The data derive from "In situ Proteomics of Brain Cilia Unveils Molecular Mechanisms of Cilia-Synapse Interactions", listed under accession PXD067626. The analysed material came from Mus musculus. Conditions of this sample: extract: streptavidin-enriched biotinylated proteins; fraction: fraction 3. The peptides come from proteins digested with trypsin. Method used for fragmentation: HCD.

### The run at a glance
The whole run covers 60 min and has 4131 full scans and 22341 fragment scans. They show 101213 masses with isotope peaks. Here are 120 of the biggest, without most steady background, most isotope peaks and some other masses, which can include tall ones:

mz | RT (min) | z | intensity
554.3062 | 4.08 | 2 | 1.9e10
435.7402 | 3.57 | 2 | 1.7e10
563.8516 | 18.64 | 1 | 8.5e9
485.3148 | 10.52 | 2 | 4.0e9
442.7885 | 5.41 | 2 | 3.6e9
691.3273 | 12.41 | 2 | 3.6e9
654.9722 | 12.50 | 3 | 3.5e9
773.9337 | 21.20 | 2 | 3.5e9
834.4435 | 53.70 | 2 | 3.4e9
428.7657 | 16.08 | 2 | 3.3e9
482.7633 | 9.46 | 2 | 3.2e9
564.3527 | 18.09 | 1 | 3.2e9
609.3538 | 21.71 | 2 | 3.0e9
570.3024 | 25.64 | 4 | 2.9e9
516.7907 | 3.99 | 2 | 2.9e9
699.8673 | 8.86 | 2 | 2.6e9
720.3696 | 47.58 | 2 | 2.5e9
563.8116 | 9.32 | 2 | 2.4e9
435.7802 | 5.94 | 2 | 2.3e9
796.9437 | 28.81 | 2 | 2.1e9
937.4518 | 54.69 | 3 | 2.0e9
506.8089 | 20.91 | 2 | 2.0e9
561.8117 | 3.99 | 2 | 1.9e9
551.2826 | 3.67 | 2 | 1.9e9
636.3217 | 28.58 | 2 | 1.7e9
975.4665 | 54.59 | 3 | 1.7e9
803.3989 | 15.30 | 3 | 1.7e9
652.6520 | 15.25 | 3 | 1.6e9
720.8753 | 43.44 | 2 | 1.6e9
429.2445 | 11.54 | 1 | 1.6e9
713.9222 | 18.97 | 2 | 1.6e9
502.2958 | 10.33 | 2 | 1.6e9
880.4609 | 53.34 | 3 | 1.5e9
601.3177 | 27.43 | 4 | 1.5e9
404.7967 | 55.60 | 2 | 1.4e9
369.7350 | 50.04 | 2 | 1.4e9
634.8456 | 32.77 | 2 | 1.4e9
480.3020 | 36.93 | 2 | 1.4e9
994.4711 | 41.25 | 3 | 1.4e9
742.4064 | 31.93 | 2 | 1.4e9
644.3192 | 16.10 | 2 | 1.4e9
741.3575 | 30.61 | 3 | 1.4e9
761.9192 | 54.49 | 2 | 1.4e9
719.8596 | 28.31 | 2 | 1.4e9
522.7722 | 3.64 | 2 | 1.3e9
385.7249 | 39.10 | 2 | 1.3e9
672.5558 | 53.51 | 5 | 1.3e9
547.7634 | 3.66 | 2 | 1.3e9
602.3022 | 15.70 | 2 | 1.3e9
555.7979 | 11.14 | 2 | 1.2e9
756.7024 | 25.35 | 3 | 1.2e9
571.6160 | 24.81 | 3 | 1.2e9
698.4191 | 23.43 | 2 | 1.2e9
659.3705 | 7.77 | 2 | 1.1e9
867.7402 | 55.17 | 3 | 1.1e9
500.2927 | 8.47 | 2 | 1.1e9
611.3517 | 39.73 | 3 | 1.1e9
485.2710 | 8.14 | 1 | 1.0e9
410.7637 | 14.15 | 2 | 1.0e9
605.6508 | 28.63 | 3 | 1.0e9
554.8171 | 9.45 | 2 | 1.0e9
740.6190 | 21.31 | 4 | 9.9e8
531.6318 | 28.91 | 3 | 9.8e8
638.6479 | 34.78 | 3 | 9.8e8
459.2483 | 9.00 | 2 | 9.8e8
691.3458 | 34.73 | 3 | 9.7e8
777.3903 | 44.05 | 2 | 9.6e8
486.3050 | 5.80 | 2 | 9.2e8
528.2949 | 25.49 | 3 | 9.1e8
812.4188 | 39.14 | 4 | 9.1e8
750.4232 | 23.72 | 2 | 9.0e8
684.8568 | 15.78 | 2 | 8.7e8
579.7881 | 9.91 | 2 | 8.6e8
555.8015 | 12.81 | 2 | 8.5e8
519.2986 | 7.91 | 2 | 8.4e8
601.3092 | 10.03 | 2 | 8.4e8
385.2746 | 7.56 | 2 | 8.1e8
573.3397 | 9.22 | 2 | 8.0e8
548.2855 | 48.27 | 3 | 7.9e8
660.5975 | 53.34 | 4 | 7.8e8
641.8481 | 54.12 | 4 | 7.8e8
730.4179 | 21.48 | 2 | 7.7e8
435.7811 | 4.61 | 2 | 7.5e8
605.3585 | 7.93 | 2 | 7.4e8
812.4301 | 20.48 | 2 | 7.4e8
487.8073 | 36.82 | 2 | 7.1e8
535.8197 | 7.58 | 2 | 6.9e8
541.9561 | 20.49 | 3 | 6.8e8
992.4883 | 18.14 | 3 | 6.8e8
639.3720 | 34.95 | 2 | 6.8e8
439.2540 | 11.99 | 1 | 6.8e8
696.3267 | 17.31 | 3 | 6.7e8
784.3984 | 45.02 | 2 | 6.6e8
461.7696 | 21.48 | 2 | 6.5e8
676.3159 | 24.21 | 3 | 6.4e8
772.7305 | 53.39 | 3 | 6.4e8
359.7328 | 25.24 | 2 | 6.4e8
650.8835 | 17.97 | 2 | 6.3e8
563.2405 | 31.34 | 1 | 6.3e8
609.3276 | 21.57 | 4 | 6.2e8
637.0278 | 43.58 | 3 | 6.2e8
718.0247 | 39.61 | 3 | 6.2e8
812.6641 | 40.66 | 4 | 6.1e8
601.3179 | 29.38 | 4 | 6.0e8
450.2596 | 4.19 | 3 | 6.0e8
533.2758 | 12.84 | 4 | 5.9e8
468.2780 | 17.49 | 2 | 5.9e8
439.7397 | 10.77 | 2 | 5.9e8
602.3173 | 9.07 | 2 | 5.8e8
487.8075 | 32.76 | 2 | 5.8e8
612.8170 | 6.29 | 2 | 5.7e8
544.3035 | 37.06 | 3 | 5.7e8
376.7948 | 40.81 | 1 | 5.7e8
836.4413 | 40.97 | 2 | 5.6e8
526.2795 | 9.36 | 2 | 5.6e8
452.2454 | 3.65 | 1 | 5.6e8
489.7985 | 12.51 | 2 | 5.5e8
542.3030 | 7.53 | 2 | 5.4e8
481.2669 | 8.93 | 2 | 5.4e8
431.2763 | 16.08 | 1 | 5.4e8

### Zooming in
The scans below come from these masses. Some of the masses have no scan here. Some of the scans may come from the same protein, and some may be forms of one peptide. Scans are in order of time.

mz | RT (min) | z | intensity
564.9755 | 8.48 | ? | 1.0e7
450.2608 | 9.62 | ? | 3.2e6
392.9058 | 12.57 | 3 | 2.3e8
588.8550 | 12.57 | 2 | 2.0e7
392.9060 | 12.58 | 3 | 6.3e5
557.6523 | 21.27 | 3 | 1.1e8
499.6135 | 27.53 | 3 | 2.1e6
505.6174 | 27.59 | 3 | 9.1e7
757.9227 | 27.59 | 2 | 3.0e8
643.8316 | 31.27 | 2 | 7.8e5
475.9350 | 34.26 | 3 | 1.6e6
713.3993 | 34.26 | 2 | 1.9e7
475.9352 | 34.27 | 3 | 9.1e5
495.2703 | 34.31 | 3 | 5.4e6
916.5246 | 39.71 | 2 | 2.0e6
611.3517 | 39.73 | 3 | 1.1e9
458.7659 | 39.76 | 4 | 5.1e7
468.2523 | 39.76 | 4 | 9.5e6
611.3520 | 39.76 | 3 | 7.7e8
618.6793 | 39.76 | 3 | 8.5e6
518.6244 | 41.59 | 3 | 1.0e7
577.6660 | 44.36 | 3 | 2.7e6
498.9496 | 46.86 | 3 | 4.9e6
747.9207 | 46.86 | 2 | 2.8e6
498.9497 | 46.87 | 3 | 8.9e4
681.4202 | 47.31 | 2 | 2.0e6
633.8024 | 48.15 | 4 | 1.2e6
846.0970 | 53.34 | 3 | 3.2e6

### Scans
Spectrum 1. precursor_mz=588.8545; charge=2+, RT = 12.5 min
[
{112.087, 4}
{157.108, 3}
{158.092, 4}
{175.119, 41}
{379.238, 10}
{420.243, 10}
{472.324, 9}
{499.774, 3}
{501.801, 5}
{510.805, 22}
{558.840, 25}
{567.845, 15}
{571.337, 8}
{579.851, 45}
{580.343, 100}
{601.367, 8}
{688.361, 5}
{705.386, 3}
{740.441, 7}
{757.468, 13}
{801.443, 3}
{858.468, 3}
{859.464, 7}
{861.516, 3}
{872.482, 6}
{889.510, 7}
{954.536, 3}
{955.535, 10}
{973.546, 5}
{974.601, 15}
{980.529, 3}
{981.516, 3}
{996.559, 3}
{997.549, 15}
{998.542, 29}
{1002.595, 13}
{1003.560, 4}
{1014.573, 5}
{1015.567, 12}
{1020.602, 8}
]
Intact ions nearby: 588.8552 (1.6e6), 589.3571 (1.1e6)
Assigned peaks:
y1 +R: 175.119
y4 +LAL: 472.324
y5 +E: 601.367
y6 +R: 757.468
y6++: 379.238
b1 +(+304.21)-D: 420.243
b3 +RE: 705.386
b5 +LA: 889.510
b6 +L: 1002.595
b6++: 501.801
y1-H2O: 157.108
y1-NH3: 158.092
y6-NH3: 740.441
b3-NH3: 688.361
b4-NH3: 801.443
b5-NH3: 872.482
a5: 861.516
a6: 974.601
parent-H2O++: 579.851
parent-NH3++: 580.343
imm(R-NH3): 112.087
Best candidate: (+304.21)-DRELALR - 98%
From: Unconventional myosin-VI (Myo6, Q64331)

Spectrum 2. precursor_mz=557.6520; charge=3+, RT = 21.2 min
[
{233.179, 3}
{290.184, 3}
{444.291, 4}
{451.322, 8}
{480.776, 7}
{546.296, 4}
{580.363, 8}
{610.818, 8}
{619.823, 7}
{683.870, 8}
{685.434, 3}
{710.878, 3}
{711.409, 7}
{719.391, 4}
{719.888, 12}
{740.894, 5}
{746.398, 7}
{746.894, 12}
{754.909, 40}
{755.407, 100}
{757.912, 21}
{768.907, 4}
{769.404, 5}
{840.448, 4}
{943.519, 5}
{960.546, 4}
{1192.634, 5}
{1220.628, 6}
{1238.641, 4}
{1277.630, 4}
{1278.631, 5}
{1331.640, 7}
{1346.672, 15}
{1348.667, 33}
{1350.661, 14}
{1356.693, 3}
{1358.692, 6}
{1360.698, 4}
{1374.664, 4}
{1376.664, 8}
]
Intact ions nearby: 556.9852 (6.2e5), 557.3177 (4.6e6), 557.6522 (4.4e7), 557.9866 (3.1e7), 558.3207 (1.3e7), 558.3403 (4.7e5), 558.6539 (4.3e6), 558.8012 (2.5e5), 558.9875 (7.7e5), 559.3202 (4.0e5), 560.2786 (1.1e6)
Assigned peaks:
y1 +K(+304.21): 451.322
y2 +E: 580.363
y3 +M: 711.409
y4 +E: 840.448
b5: 960.546
b5++: 480.776
b6++ +M: 546.296
b7 +E: 1220.628
b7++: 610.818
b3-NH3: 685.434
b5-NH3: 943.519
a7: 1192.634
Best candidate: (+304.21)-RIQEEMEK(+304.21) - 98%
From: Unconventional myosin-VI (Myo6, Q64331)

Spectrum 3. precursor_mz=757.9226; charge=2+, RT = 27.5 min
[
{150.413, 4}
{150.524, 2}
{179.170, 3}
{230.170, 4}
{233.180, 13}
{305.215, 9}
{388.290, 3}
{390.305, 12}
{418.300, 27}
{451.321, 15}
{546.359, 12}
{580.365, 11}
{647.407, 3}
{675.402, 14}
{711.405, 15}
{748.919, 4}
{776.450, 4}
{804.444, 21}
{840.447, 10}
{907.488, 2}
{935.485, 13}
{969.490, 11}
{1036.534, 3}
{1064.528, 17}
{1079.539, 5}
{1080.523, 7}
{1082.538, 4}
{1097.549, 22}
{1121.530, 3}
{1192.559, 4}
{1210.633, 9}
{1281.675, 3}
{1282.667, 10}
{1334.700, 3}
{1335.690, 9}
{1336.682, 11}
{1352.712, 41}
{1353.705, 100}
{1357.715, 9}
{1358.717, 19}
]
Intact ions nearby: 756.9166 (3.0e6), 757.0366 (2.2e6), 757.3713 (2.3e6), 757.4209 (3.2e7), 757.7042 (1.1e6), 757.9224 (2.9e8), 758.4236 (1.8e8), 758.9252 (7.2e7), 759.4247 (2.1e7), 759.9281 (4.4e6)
Relative to scan 2, the neutral mass is about 156.10 Da lighter. The peaks in common include that scan's y1, y2, y3 and y4. Shifted by that mass: scan 2's b5 to 804.444 (b4 here), b7 to 1064.528 (b6 here).
Assigned peaks:
y1 +K(+304.21): 451.321
y2 +E: 580.365
y3 +M: 711.405
y4 +E: 840.447
y5 +E: 969.490
y6 +Q: 1097.549
b1 +(+304.21)-I: 418.300
b2 +Q: 546.359
b3 +E: 675.402
b4 +E: 804.444
b5 +M: 935.485
b6 +E: 1064.528
y6-H2O: 1079.539
y6-NH3: 1080.523
a1: 390.305
a3: 647.407
a4: 776.450
a5: 907.488
a6: 1036.534
parent-H2O++: 748.919
intact tag: 305.215
Best candidate: (+304.21)-IQEEMEK(+304.21) - 99%
From: Unconventional myosin-VI (Myo6, Q64331)

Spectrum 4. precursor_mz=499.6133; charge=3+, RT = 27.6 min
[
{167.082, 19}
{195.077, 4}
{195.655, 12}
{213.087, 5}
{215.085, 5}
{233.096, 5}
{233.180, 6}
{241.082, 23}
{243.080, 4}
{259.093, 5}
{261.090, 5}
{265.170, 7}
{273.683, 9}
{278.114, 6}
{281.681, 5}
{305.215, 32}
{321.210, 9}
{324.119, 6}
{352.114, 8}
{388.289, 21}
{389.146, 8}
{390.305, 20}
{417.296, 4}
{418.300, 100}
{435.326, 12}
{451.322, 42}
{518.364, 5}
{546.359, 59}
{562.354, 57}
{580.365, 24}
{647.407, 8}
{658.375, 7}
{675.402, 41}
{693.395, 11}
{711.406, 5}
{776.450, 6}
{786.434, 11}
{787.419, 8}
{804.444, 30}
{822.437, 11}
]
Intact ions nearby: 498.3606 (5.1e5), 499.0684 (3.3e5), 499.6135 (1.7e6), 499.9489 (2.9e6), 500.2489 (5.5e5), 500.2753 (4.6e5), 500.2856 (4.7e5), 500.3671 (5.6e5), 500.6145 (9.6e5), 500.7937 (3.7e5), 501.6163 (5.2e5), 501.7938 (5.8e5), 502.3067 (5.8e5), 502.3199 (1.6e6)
Relative to scan 3, the neutral mass is about 18.01 Da lighter. Recurring here: scan 3's b1, b2, b3, y1, y2 and y3. Moved by the same mass: that scan's b4 to 786.434, y4 to 822.437.
Assigned peaks:
y1 +K(+304.21): 451.322
y2 +E: 580.365
y3 +M: 711.406
y4 +E(-18.01): 822.437
b1 +(+304.21)-I: 418.300
b2 +Q: 546.359
b3 +E: 675.402
b4 +E(-18.01): 786.434
y2-H2O: 562.354
y2-H2O++: 281.681
y3-H2O: 693.395
b3-NH3: 658.375
a1: 390.305
a2: 518.364
a3: 647.407
EE(-18.01)-CO internal: 213.087
E(-18.01)M-CO internal: 215.085
ME-CO internal: 233.096
EE(-18.01) internal: 241.082
E(-18.01)M internal: 243.080
ME internal: 261.090
intact tag: 305.215
Best candidate: (+304.21)-IQEE(-18.01)MEK(+304.21) - 60%; or (+304.21)-IQEEME(-18.01)K(+304.21) - 25%
From: Unconventional myosin-VI (Myo6, Q64331)

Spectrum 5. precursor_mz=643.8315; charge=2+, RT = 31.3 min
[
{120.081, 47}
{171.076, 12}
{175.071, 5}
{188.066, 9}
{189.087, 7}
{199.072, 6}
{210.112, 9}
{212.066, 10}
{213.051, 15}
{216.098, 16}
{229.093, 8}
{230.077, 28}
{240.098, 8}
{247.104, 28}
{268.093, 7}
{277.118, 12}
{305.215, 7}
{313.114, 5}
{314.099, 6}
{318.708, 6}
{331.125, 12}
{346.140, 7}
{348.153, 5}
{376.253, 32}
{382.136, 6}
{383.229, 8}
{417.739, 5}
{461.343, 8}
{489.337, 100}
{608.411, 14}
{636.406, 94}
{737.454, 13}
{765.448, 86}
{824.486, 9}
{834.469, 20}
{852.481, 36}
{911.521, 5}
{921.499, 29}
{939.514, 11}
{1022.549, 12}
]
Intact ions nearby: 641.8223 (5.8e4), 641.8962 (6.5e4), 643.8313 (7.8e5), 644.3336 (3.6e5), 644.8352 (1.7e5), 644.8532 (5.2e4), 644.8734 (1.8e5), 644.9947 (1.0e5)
Assigned peaks:
y2 +NN: 247.104
y3 +T: 348.153
b1 +(+304.21)-A: 376.253
b2 +L: 489.337
b3 +F: 636.406
b4 +E: 765.448
b5 +S: 852.481
b6 +S: 939.514
y2-H2O: 229.093
y2-NH3: 230.077
y3-NH3: 331.125
b5-H2O: 834.469
b6-H2O: 921.499
b7-H2O: 1022.549
a2: 461.343
a3: 608.411
a4: 737.454
a5: 824.486
a6: 911.521
ST-H2O internal: 171.076
SS internal: 175.071
ST internal: 189.087
TN internal: 216.098
FE internal: 277.118
imm(F): 120.081
intact tag: 305.215
Best candidate: (+304.21)-ALFESSTNN - 99%
From: Unconventional myosin-VI (Myo6, Q64331)

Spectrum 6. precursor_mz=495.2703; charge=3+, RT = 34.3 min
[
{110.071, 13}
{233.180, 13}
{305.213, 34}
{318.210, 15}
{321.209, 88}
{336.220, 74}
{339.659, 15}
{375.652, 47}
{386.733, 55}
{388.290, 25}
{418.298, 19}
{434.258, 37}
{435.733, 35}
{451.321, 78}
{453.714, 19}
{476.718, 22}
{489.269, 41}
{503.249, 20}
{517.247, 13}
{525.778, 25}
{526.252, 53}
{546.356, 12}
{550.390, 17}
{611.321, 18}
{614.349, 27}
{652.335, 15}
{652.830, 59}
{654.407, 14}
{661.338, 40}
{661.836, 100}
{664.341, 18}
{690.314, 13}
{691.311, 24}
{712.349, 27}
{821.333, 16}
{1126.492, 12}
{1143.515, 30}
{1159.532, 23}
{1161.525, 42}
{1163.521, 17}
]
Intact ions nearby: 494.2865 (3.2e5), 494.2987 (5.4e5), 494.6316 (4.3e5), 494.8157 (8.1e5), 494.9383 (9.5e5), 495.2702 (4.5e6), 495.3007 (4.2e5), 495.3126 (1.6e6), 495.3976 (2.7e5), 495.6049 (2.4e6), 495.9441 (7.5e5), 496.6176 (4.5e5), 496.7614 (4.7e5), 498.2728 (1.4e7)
Assigned peaks: none made
Best candidate: unidentified

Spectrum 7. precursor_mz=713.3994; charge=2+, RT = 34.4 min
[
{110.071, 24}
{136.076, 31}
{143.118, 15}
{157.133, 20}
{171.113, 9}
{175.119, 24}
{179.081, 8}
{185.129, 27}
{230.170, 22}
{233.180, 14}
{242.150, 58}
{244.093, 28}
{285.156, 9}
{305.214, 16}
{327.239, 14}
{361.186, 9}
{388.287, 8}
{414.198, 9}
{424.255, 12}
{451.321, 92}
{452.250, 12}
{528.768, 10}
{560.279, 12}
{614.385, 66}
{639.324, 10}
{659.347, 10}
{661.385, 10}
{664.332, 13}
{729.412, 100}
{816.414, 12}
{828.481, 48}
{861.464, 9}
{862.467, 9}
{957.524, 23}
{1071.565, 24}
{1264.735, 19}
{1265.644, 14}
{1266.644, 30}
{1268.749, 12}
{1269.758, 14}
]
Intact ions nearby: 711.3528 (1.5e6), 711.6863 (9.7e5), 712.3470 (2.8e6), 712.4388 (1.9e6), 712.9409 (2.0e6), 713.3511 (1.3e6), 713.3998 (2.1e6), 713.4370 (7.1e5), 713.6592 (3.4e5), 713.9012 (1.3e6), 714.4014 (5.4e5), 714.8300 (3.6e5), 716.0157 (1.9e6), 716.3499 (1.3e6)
Assigned peaks:
y1 +K(+304.21): 451.321
y2 +Y: 614.385
y3 +D: 729.412
y4 +V: 828.481
y5 +E: 957.524
y6 +N: 1071.565
b2 +AL: 185.129
b3 +G: 242.150
b5-NH3: 452.250
a2: 157.133
LG-CO internal: 143.118
LG internal: 171.113
NE internal: 244.093
GLN internal: 285.156
GLNE internal: 414.198
imm(Y): 136.076
intact tag: 305.214
Best candidate: ALGLNEVDYK(+304.21) - 99%
From: Unconventional myosin-VI (Myo6, Q64331)

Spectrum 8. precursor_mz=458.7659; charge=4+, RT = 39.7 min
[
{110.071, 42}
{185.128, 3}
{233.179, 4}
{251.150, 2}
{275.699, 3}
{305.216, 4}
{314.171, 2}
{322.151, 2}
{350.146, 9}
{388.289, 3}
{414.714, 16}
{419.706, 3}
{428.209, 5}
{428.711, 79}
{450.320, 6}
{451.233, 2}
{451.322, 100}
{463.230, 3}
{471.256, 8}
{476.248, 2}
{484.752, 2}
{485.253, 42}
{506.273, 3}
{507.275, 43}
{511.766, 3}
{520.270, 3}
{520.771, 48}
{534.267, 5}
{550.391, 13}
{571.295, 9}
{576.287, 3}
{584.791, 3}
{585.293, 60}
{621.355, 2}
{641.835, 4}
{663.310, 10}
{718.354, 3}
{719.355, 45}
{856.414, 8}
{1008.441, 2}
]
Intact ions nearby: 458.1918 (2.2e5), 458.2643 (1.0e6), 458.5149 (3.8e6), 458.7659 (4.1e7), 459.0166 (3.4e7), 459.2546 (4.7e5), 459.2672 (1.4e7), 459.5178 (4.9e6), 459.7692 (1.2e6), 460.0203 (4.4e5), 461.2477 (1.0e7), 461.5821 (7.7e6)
Assigned peaks:
y1 +K(+304.21): 451.322
y2 +V: 550.391
y2++: 275.699
b2 +(+304.21)-SD: 507.275
b4 +PD: 719.355
b5 +H: 856.414
b5++: 428.711
b6++ +L: 485.253
b7++ +A: 520.771
b8++ +E: 585.293
b9++ +L: 641.835
b5-H2O++: 419.706
b6-H2O++: 476.248
b7-H2O++: 511.766
b8-H2O++: 576.287
LA internal: 185.128
HL internal: 251.150
LAE internal: 314.171
PDH internal: 350.146
HLAE internal: 451.233
PDHL internal: 463.230
PDHLA internal: 534.267
PDHLAE internal: 663.310
imm(H): 110.071
intact tag: 305.216
Best candidate: (+304.21)-SDPDHLAELVK(+304.21) - 99%
From: Unconventional myosin-VI (Myo6, Q64331)

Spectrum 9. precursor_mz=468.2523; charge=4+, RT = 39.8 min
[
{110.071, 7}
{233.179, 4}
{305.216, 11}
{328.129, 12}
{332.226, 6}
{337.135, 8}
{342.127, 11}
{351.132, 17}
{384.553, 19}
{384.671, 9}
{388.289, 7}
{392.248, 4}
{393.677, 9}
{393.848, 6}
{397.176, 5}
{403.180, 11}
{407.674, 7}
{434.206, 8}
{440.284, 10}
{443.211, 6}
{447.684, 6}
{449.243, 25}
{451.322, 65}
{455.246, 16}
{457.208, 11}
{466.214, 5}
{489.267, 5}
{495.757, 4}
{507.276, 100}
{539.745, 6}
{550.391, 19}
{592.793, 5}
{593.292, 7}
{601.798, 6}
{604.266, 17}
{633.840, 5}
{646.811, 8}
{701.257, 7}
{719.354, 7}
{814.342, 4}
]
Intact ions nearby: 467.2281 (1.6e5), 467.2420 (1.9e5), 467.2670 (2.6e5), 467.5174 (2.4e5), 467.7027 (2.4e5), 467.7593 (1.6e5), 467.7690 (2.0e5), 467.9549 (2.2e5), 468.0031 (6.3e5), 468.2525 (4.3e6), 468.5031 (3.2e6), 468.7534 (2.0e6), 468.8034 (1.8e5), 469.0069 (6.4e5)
Assigned peaks: none made
Best candidate: none found

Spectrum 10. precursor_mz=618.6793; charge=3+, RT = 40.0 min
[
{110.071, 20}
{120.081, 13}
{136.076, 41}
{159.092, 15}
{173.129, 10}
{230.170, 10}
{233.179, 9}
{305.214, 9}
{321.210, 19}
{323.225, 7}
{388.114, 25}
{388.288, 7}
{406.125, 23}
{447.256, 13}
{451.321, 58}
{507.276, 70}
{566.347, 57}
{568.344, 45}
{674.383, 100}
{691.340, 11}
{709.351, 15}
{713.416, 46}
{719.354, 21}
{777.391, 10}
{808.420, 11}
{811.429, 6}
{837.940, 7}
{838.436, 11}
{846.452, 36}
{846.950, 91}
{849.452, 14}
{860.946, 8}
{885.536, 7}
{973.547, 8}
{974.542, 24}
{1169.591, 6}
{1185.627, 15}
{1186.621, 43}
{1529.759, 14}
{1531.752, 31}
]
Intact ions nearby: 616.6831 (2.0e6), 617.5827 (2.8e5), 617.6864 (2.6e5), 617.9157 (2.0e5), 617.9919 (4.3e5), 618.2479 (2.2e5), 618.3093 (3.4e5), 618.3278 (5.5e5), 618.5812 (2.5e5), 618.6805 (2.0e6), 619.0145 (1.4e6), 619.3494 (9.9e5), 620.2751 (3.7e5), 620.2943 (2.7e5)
Assigned peaks:
y1 +K(+304.21): 451.321
y5: 885.536
y7++ +HL: 568.344
y9++ +PD: 674.383
b2 +(+304.21)-SD: 507.276
b4 +PD: 719.354
imm(H): 110.071
intact tag: 305.214
Best candidate: (+304.21)-SDPDHLAELVK(+304.21) with a sodium ion in place of a proton (+21.982 Da); the site is not settled - 25%
From: Unconventional myosin-VI (Myo6, Q64331), if the peptide is right

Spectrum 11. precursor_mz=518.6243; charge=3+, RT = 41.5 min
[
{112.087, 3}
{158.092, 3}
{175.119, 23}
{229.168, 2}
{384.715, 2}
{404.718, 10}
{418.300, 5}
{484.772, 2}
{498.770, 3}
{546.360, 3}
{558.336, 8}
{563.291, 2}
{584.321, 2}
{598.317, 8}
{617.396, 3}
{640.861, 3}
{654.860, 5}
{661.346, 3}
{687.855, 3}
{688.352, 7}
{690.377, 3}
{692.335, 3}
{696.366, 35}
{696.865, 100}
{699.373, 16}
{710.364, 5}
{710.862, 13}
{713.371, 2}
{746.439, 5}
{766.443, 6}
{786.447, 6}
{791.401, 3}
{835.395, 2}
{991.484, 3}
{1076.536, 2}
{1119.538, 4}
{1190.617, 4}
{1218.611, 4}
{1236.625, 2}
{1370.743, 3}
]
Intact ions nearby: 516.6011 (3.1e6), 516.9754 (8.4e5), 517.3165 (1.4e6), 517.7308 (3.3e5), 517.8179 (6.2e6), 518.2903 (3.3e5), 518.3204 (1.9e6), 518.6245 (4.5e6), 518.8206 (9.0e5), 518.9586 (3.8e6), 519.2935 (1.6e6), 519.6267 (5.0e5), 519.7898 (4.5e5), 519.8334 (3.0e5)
Assigned peaks:
y1 +R: 175.119
y5: 558.336
y7++ +VE(+21.98): 404.718
b1 +(+304.21)-I: 418.300
b2 +Q: 546.360
b3 +A: 617.396
b4 +E: 746.439
y1-NH3: 158.092
y6-NH3: 692.335
y7-NH3: 791.401
y9-NH3: 991.484
y10-NH3: 1119.538
imm(R-NH3): 112.087
Best candidate: (+304.21)-IQAEVEAQLAR plus a sodium ion in place of a proton (+21.982 Da), site not determined - 90%
From: Unconventional myosin-VI (Myo6, Q64331)

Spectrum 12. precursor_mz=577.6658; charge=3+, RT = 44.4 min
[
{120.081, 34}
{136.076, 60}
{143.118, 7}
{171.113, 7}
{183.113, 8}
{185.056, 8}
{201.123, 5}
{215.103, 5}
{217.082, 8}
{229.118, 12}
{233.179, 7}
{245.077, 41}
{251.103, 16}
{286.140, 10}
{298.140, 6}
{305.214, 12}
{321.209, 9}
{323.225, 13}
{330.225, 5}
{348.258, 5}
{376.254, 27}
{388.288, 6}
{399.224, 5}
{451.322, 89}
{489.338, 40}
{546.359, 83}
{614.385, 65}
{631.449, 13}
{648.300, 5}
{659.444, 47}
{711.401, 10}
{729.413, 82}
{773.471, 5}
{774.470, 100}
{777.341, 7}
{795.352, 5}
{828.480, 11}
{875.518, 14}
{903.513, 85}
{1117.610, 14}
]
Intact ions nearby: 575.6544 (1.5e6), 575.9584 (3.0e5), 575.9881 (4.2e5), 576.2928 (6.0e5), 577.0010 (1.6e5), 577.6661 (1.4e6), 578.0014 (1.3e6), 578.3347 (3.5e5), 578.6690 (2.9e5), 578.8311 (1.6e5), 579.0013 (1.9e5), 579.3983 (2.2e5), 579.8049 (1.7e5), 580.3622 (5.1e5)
Compared with scan 7, this peptide measures about 305.19 Da heavier. The peaks in common include that scan's y1, y2, y3 and y4.
Assigned peaks:
y1 +K(+304.21): 451.322
y2 +Y: 614.385
y3 +D: 729.413
y4 +V: 828.480
b1 +(+304.21)-A: 376.254
b2 +L: 489.338
b3 +G: 546.359
b4 +L: 659.444
b5 +N(+0.98): 774.470
b6 +E: 903.513
b8 +VD: 1117.610
y3-H2O: 711.401
a1: 348.258
a4: 631.449
a6: 875.518
LG-CO internal: 143.118
LG internal: 171.113
LN(+0.98)-CO internal: 201.123
VD internal: 215.103
N(+0.98)E-CO internal: 217.082
LN(+0.98) internal: 229.118
N(+0.98)E internal: 245.077
GLN(+0.98) internal: 286.140
LGLN(+0.98) internal: 399.224
imm(Y): 136.076
intact tag: 305.214
Best candidate: (+304.21)-ALGLN(+0.98)EVDYK(+304.21) - 99%
From: Unconventional myosin-VI (Myo6, Q64331)

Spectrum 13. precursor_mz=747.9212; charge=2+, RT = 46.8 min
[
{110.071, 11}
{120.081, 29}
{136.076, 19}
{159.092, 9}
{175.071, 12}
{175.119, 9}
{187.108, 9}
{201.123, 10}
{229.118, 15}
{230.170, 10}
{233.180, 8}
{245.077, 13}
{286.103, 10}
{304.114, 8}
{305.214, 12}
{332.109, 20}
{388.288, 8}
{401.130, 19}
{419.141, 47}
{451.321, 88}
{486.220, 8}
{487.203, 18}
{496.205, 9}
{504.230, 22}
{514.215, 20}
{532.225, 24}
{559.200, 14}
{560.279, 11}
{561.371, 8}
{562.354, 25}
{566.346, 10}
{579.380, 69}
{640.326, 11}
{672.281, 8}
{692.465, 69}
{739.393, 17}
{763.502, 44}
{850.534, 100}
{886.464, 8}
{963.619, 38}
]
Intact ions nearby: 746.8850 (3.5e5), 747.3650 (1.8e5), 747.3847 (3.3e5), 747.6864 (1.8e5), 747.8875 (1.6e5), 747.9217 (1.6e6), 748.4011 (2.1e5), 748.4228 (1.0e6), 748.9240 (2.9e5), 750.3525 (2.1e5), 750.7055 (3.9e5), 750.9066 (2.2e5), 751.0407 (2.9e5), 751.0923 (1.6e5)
Assigned peaks:
y1 +K(+304.21): 451.321
y2 +Q: 579.380
y3 +L: 692.465
y4 +A: 763.502
y5 +S: 850.534
y6 +L: 963.619
b2 +SS: 175.071
b3 +E: 304.114
b4 +D: 419.141
b5 +L: 532.225
y2-H2O: 561.371
y2-NH3: 562.354
b3-H2O: 286.103
b4-H2O: 401.130
b5-H2O: 514.215
a5: 504.230
LS internal: 201.123
DL internal: 229.118
ED internal: 245.077
SED internal: 332.109
intact tag: 305.214
Best candidate: SSEDLLSALQK(+304.21) - 99%
From: Unconventional myosin-VI (Myo6, Q64331)

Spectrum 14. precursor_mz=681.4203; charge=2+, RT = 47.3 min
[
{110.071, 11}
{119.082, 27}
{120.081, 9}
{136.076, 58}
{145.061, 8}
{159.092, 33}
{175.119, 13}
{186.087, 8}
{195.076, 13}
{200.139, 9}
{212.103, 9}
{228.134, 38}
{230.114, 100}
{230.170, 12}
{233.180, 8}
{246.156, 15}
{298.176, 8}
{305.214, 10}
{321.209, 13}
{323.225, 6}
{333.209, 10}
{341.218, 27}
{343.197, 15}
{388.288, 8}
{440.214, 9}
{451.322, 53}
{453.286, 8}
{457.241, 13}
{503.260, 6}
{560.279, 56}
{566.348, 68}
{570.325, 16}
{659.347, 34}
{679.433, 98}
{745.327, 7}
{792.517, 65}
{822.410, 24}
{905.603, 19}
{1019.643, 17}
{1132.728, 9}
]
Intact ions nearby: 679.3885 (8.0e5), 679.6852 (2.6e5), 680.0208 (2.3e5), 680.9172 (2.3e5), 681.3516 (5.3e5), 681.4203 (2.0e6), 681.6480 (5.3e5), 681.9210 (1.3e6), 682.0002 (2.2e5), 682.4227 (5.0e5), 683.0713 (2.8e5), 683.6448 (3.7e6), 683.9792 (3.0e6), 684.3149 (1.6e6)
Assigned peaks:
y1 +K(+304.21): 451.322
y2 +D: 566.348
y3 +L: 679.433
y4 +L: 792.517
y5 +L: 905.603
y6 +N: 1019.643
y7 +L: 1132.728
b2 +TQ: 230.114
b3 +L: 343.197
b4 +N: 457.241
b5 +L: 570.325
b2-H2O: 212.103
b4-NH3: 440.214
LN-CO internal: 200.139
LN internal: 228.134
LNL internal: 341.218
intact tag: 305.214
Best candidate: TQLNLLLDK(+304.21) - 99%
From: Unconventional myosin-VI (Myo6, Q64331)

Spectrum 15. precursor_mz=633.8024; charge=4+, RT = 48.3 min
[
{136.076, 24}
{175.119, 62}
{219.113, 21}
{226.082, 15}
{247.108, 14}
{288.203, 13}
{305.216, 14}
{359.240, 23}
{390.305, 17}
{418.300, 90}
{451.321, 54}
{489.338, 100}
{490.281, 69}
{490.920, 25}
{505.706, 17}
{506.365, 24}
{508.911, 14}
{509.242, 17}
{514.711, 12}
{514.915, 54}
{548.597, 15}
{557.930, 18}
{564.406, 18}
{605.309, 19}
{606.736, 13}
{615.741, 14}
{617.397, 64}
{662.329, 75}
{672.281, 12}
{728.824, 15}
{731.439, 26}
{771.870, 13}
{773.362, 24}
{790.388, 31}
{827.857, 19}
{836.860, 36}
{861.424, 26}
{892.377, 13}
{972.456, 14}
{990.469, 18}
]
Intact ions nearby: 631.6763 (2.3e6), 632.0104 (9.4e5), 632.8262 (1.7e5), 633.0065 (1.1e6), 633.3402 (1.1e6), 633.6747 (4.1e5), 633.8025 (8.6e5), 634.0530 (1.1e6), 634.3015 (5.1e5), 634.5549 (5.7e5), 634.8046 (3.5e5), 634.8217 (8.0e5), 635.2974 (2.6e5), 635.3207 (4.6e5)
Assigned peaks:
y1 +R: 175.119
y2 +L: 288.203
y3 +A: 359.240
y4 +M: 490.281
y5 +D: 605.309
y6 +G: 662.329
y7 +Q: 790.388
y8 +A: 861.424
y9 +E: 990.469
y11++ +SD(+37.95): 615.741
y12++ +I: 672.281
y13++ +L: 728.824
y15++ +SE: 836.860
b1 +(+304.21)-I: 418.300
b2 +A: 489.338
b3 +Q: 617.397
b4 +N: 731.439
y7-NH3: 773.362
y9-H2O: 972.456
y11-H2O++: 606.736
y15-H2O++: 827.857
y16-H2O++: 892.377
a1: 390.305
intact tag: 305.216
Best candidate: (+304.21)-IAQNESELISDEAQGDMALR with a calcium ion in place of two protons (+37.947 Da) (unlocalised) - 90%
From: Unconventional myosin-VI (Myo6, Q64331)

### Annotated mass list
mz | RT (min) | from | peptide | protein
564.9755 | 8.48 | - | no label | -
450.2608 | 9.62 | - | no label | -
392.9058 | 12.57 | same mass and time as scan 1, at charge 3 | (+304.21)-DRELALR | Myo6
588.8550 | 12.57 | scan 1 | (+304.21)-DRELALR | Myo6
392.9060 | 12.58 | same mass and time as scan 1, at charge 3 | (+304.21)-DRELALR | Myo6
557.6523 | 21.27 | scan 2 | (+304.21)-RIQEEMEK(+304.21) | Myo6
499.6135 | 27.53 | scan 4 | (+304.21)-IQEE(-18.01)MEK(+304.21) (site uncertain) | Myo6
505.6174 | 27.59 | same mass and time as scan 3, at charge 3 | (+304.21)-IQEEMEK(+304.21) | Myo6
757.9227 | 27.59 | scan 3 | (+304.21)-IQEEMEK(+304.21) | Myo6
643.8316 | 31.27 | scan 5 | (+304.21)-ALFESSTNN | Myo6
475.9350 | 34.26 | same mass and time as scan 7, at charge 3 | ALGLNEVDYK(+304.21) | Myo6
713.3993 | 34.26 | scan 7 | ALGLNEVDYK(+304.21) | Myo6
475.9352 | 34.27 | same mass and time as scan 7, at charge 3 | ALGLNEVDYK(+304.21) | Myo6
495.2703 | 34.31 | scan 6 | no label | -
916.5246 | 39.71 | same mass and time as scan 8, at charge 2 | (+304.21)-SDPDHLAELVK(+304.21) | Myo6
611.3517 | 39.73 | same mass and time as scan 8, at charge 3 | (+304.21)-SDPDHLAELVK(+304.21) | Myo6
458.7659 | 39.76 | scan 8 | (+304.21)-SDPDHLAELVK(+304.21) | Myo6
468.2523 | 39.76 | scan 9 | no label | -
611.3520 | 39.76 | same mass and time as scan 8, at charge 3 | (+304.21)-SDPDHLAELVK(+304.21) | Myo6
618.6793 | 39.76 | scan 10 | (+304.21)-SDPDHLAELVK(+304.21) with a sodium ion in place of a proton (+21.982 Da) (unlocalised) (only a guess) | Myo6, if the peptide is right
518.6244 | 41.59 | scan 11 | (+304.21)-IQAEVEAQLAR with a sodium ion in place of a proton (+21.982 Da) (unlocalised) | Myo6
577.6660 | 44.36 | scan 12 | (+304.21)-ALGLN(+0.98)EVDYK(+304.21) | Myo6
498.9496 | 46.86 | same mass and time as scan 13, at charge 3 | SSEDLLSALQK(+304.21) | Myo6
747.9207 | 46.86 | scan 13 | SSEDLLSALQK(+304.21) | Myo6
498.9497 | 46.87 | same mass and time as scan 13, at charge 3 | SSEDLLSALQK(+304.21) | Myo6
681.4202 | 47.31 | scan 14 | TQLNLLLDK(+304.21) | Myo6
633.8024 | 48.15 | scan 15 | (+304.21)-IAQNESELISDEAQGDMALR + a calcium ion in place of two protons (+37.947 Da) (site open) | Myo6
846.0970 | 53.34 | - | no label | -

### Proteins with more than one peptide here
- Scans 1, 2, 3, 4, 5, 7, 8, 11, 12, 13, 14 and 15: 10 peptides of Unconventional myosin-VI (Myo6, Q64331). These scans cover residues 619-627, 649-657, 741-750, 772-782, 905-915, 928-935, 981-991 and 1009-1035 of its 1262 residues. Scan 10 may belong here too.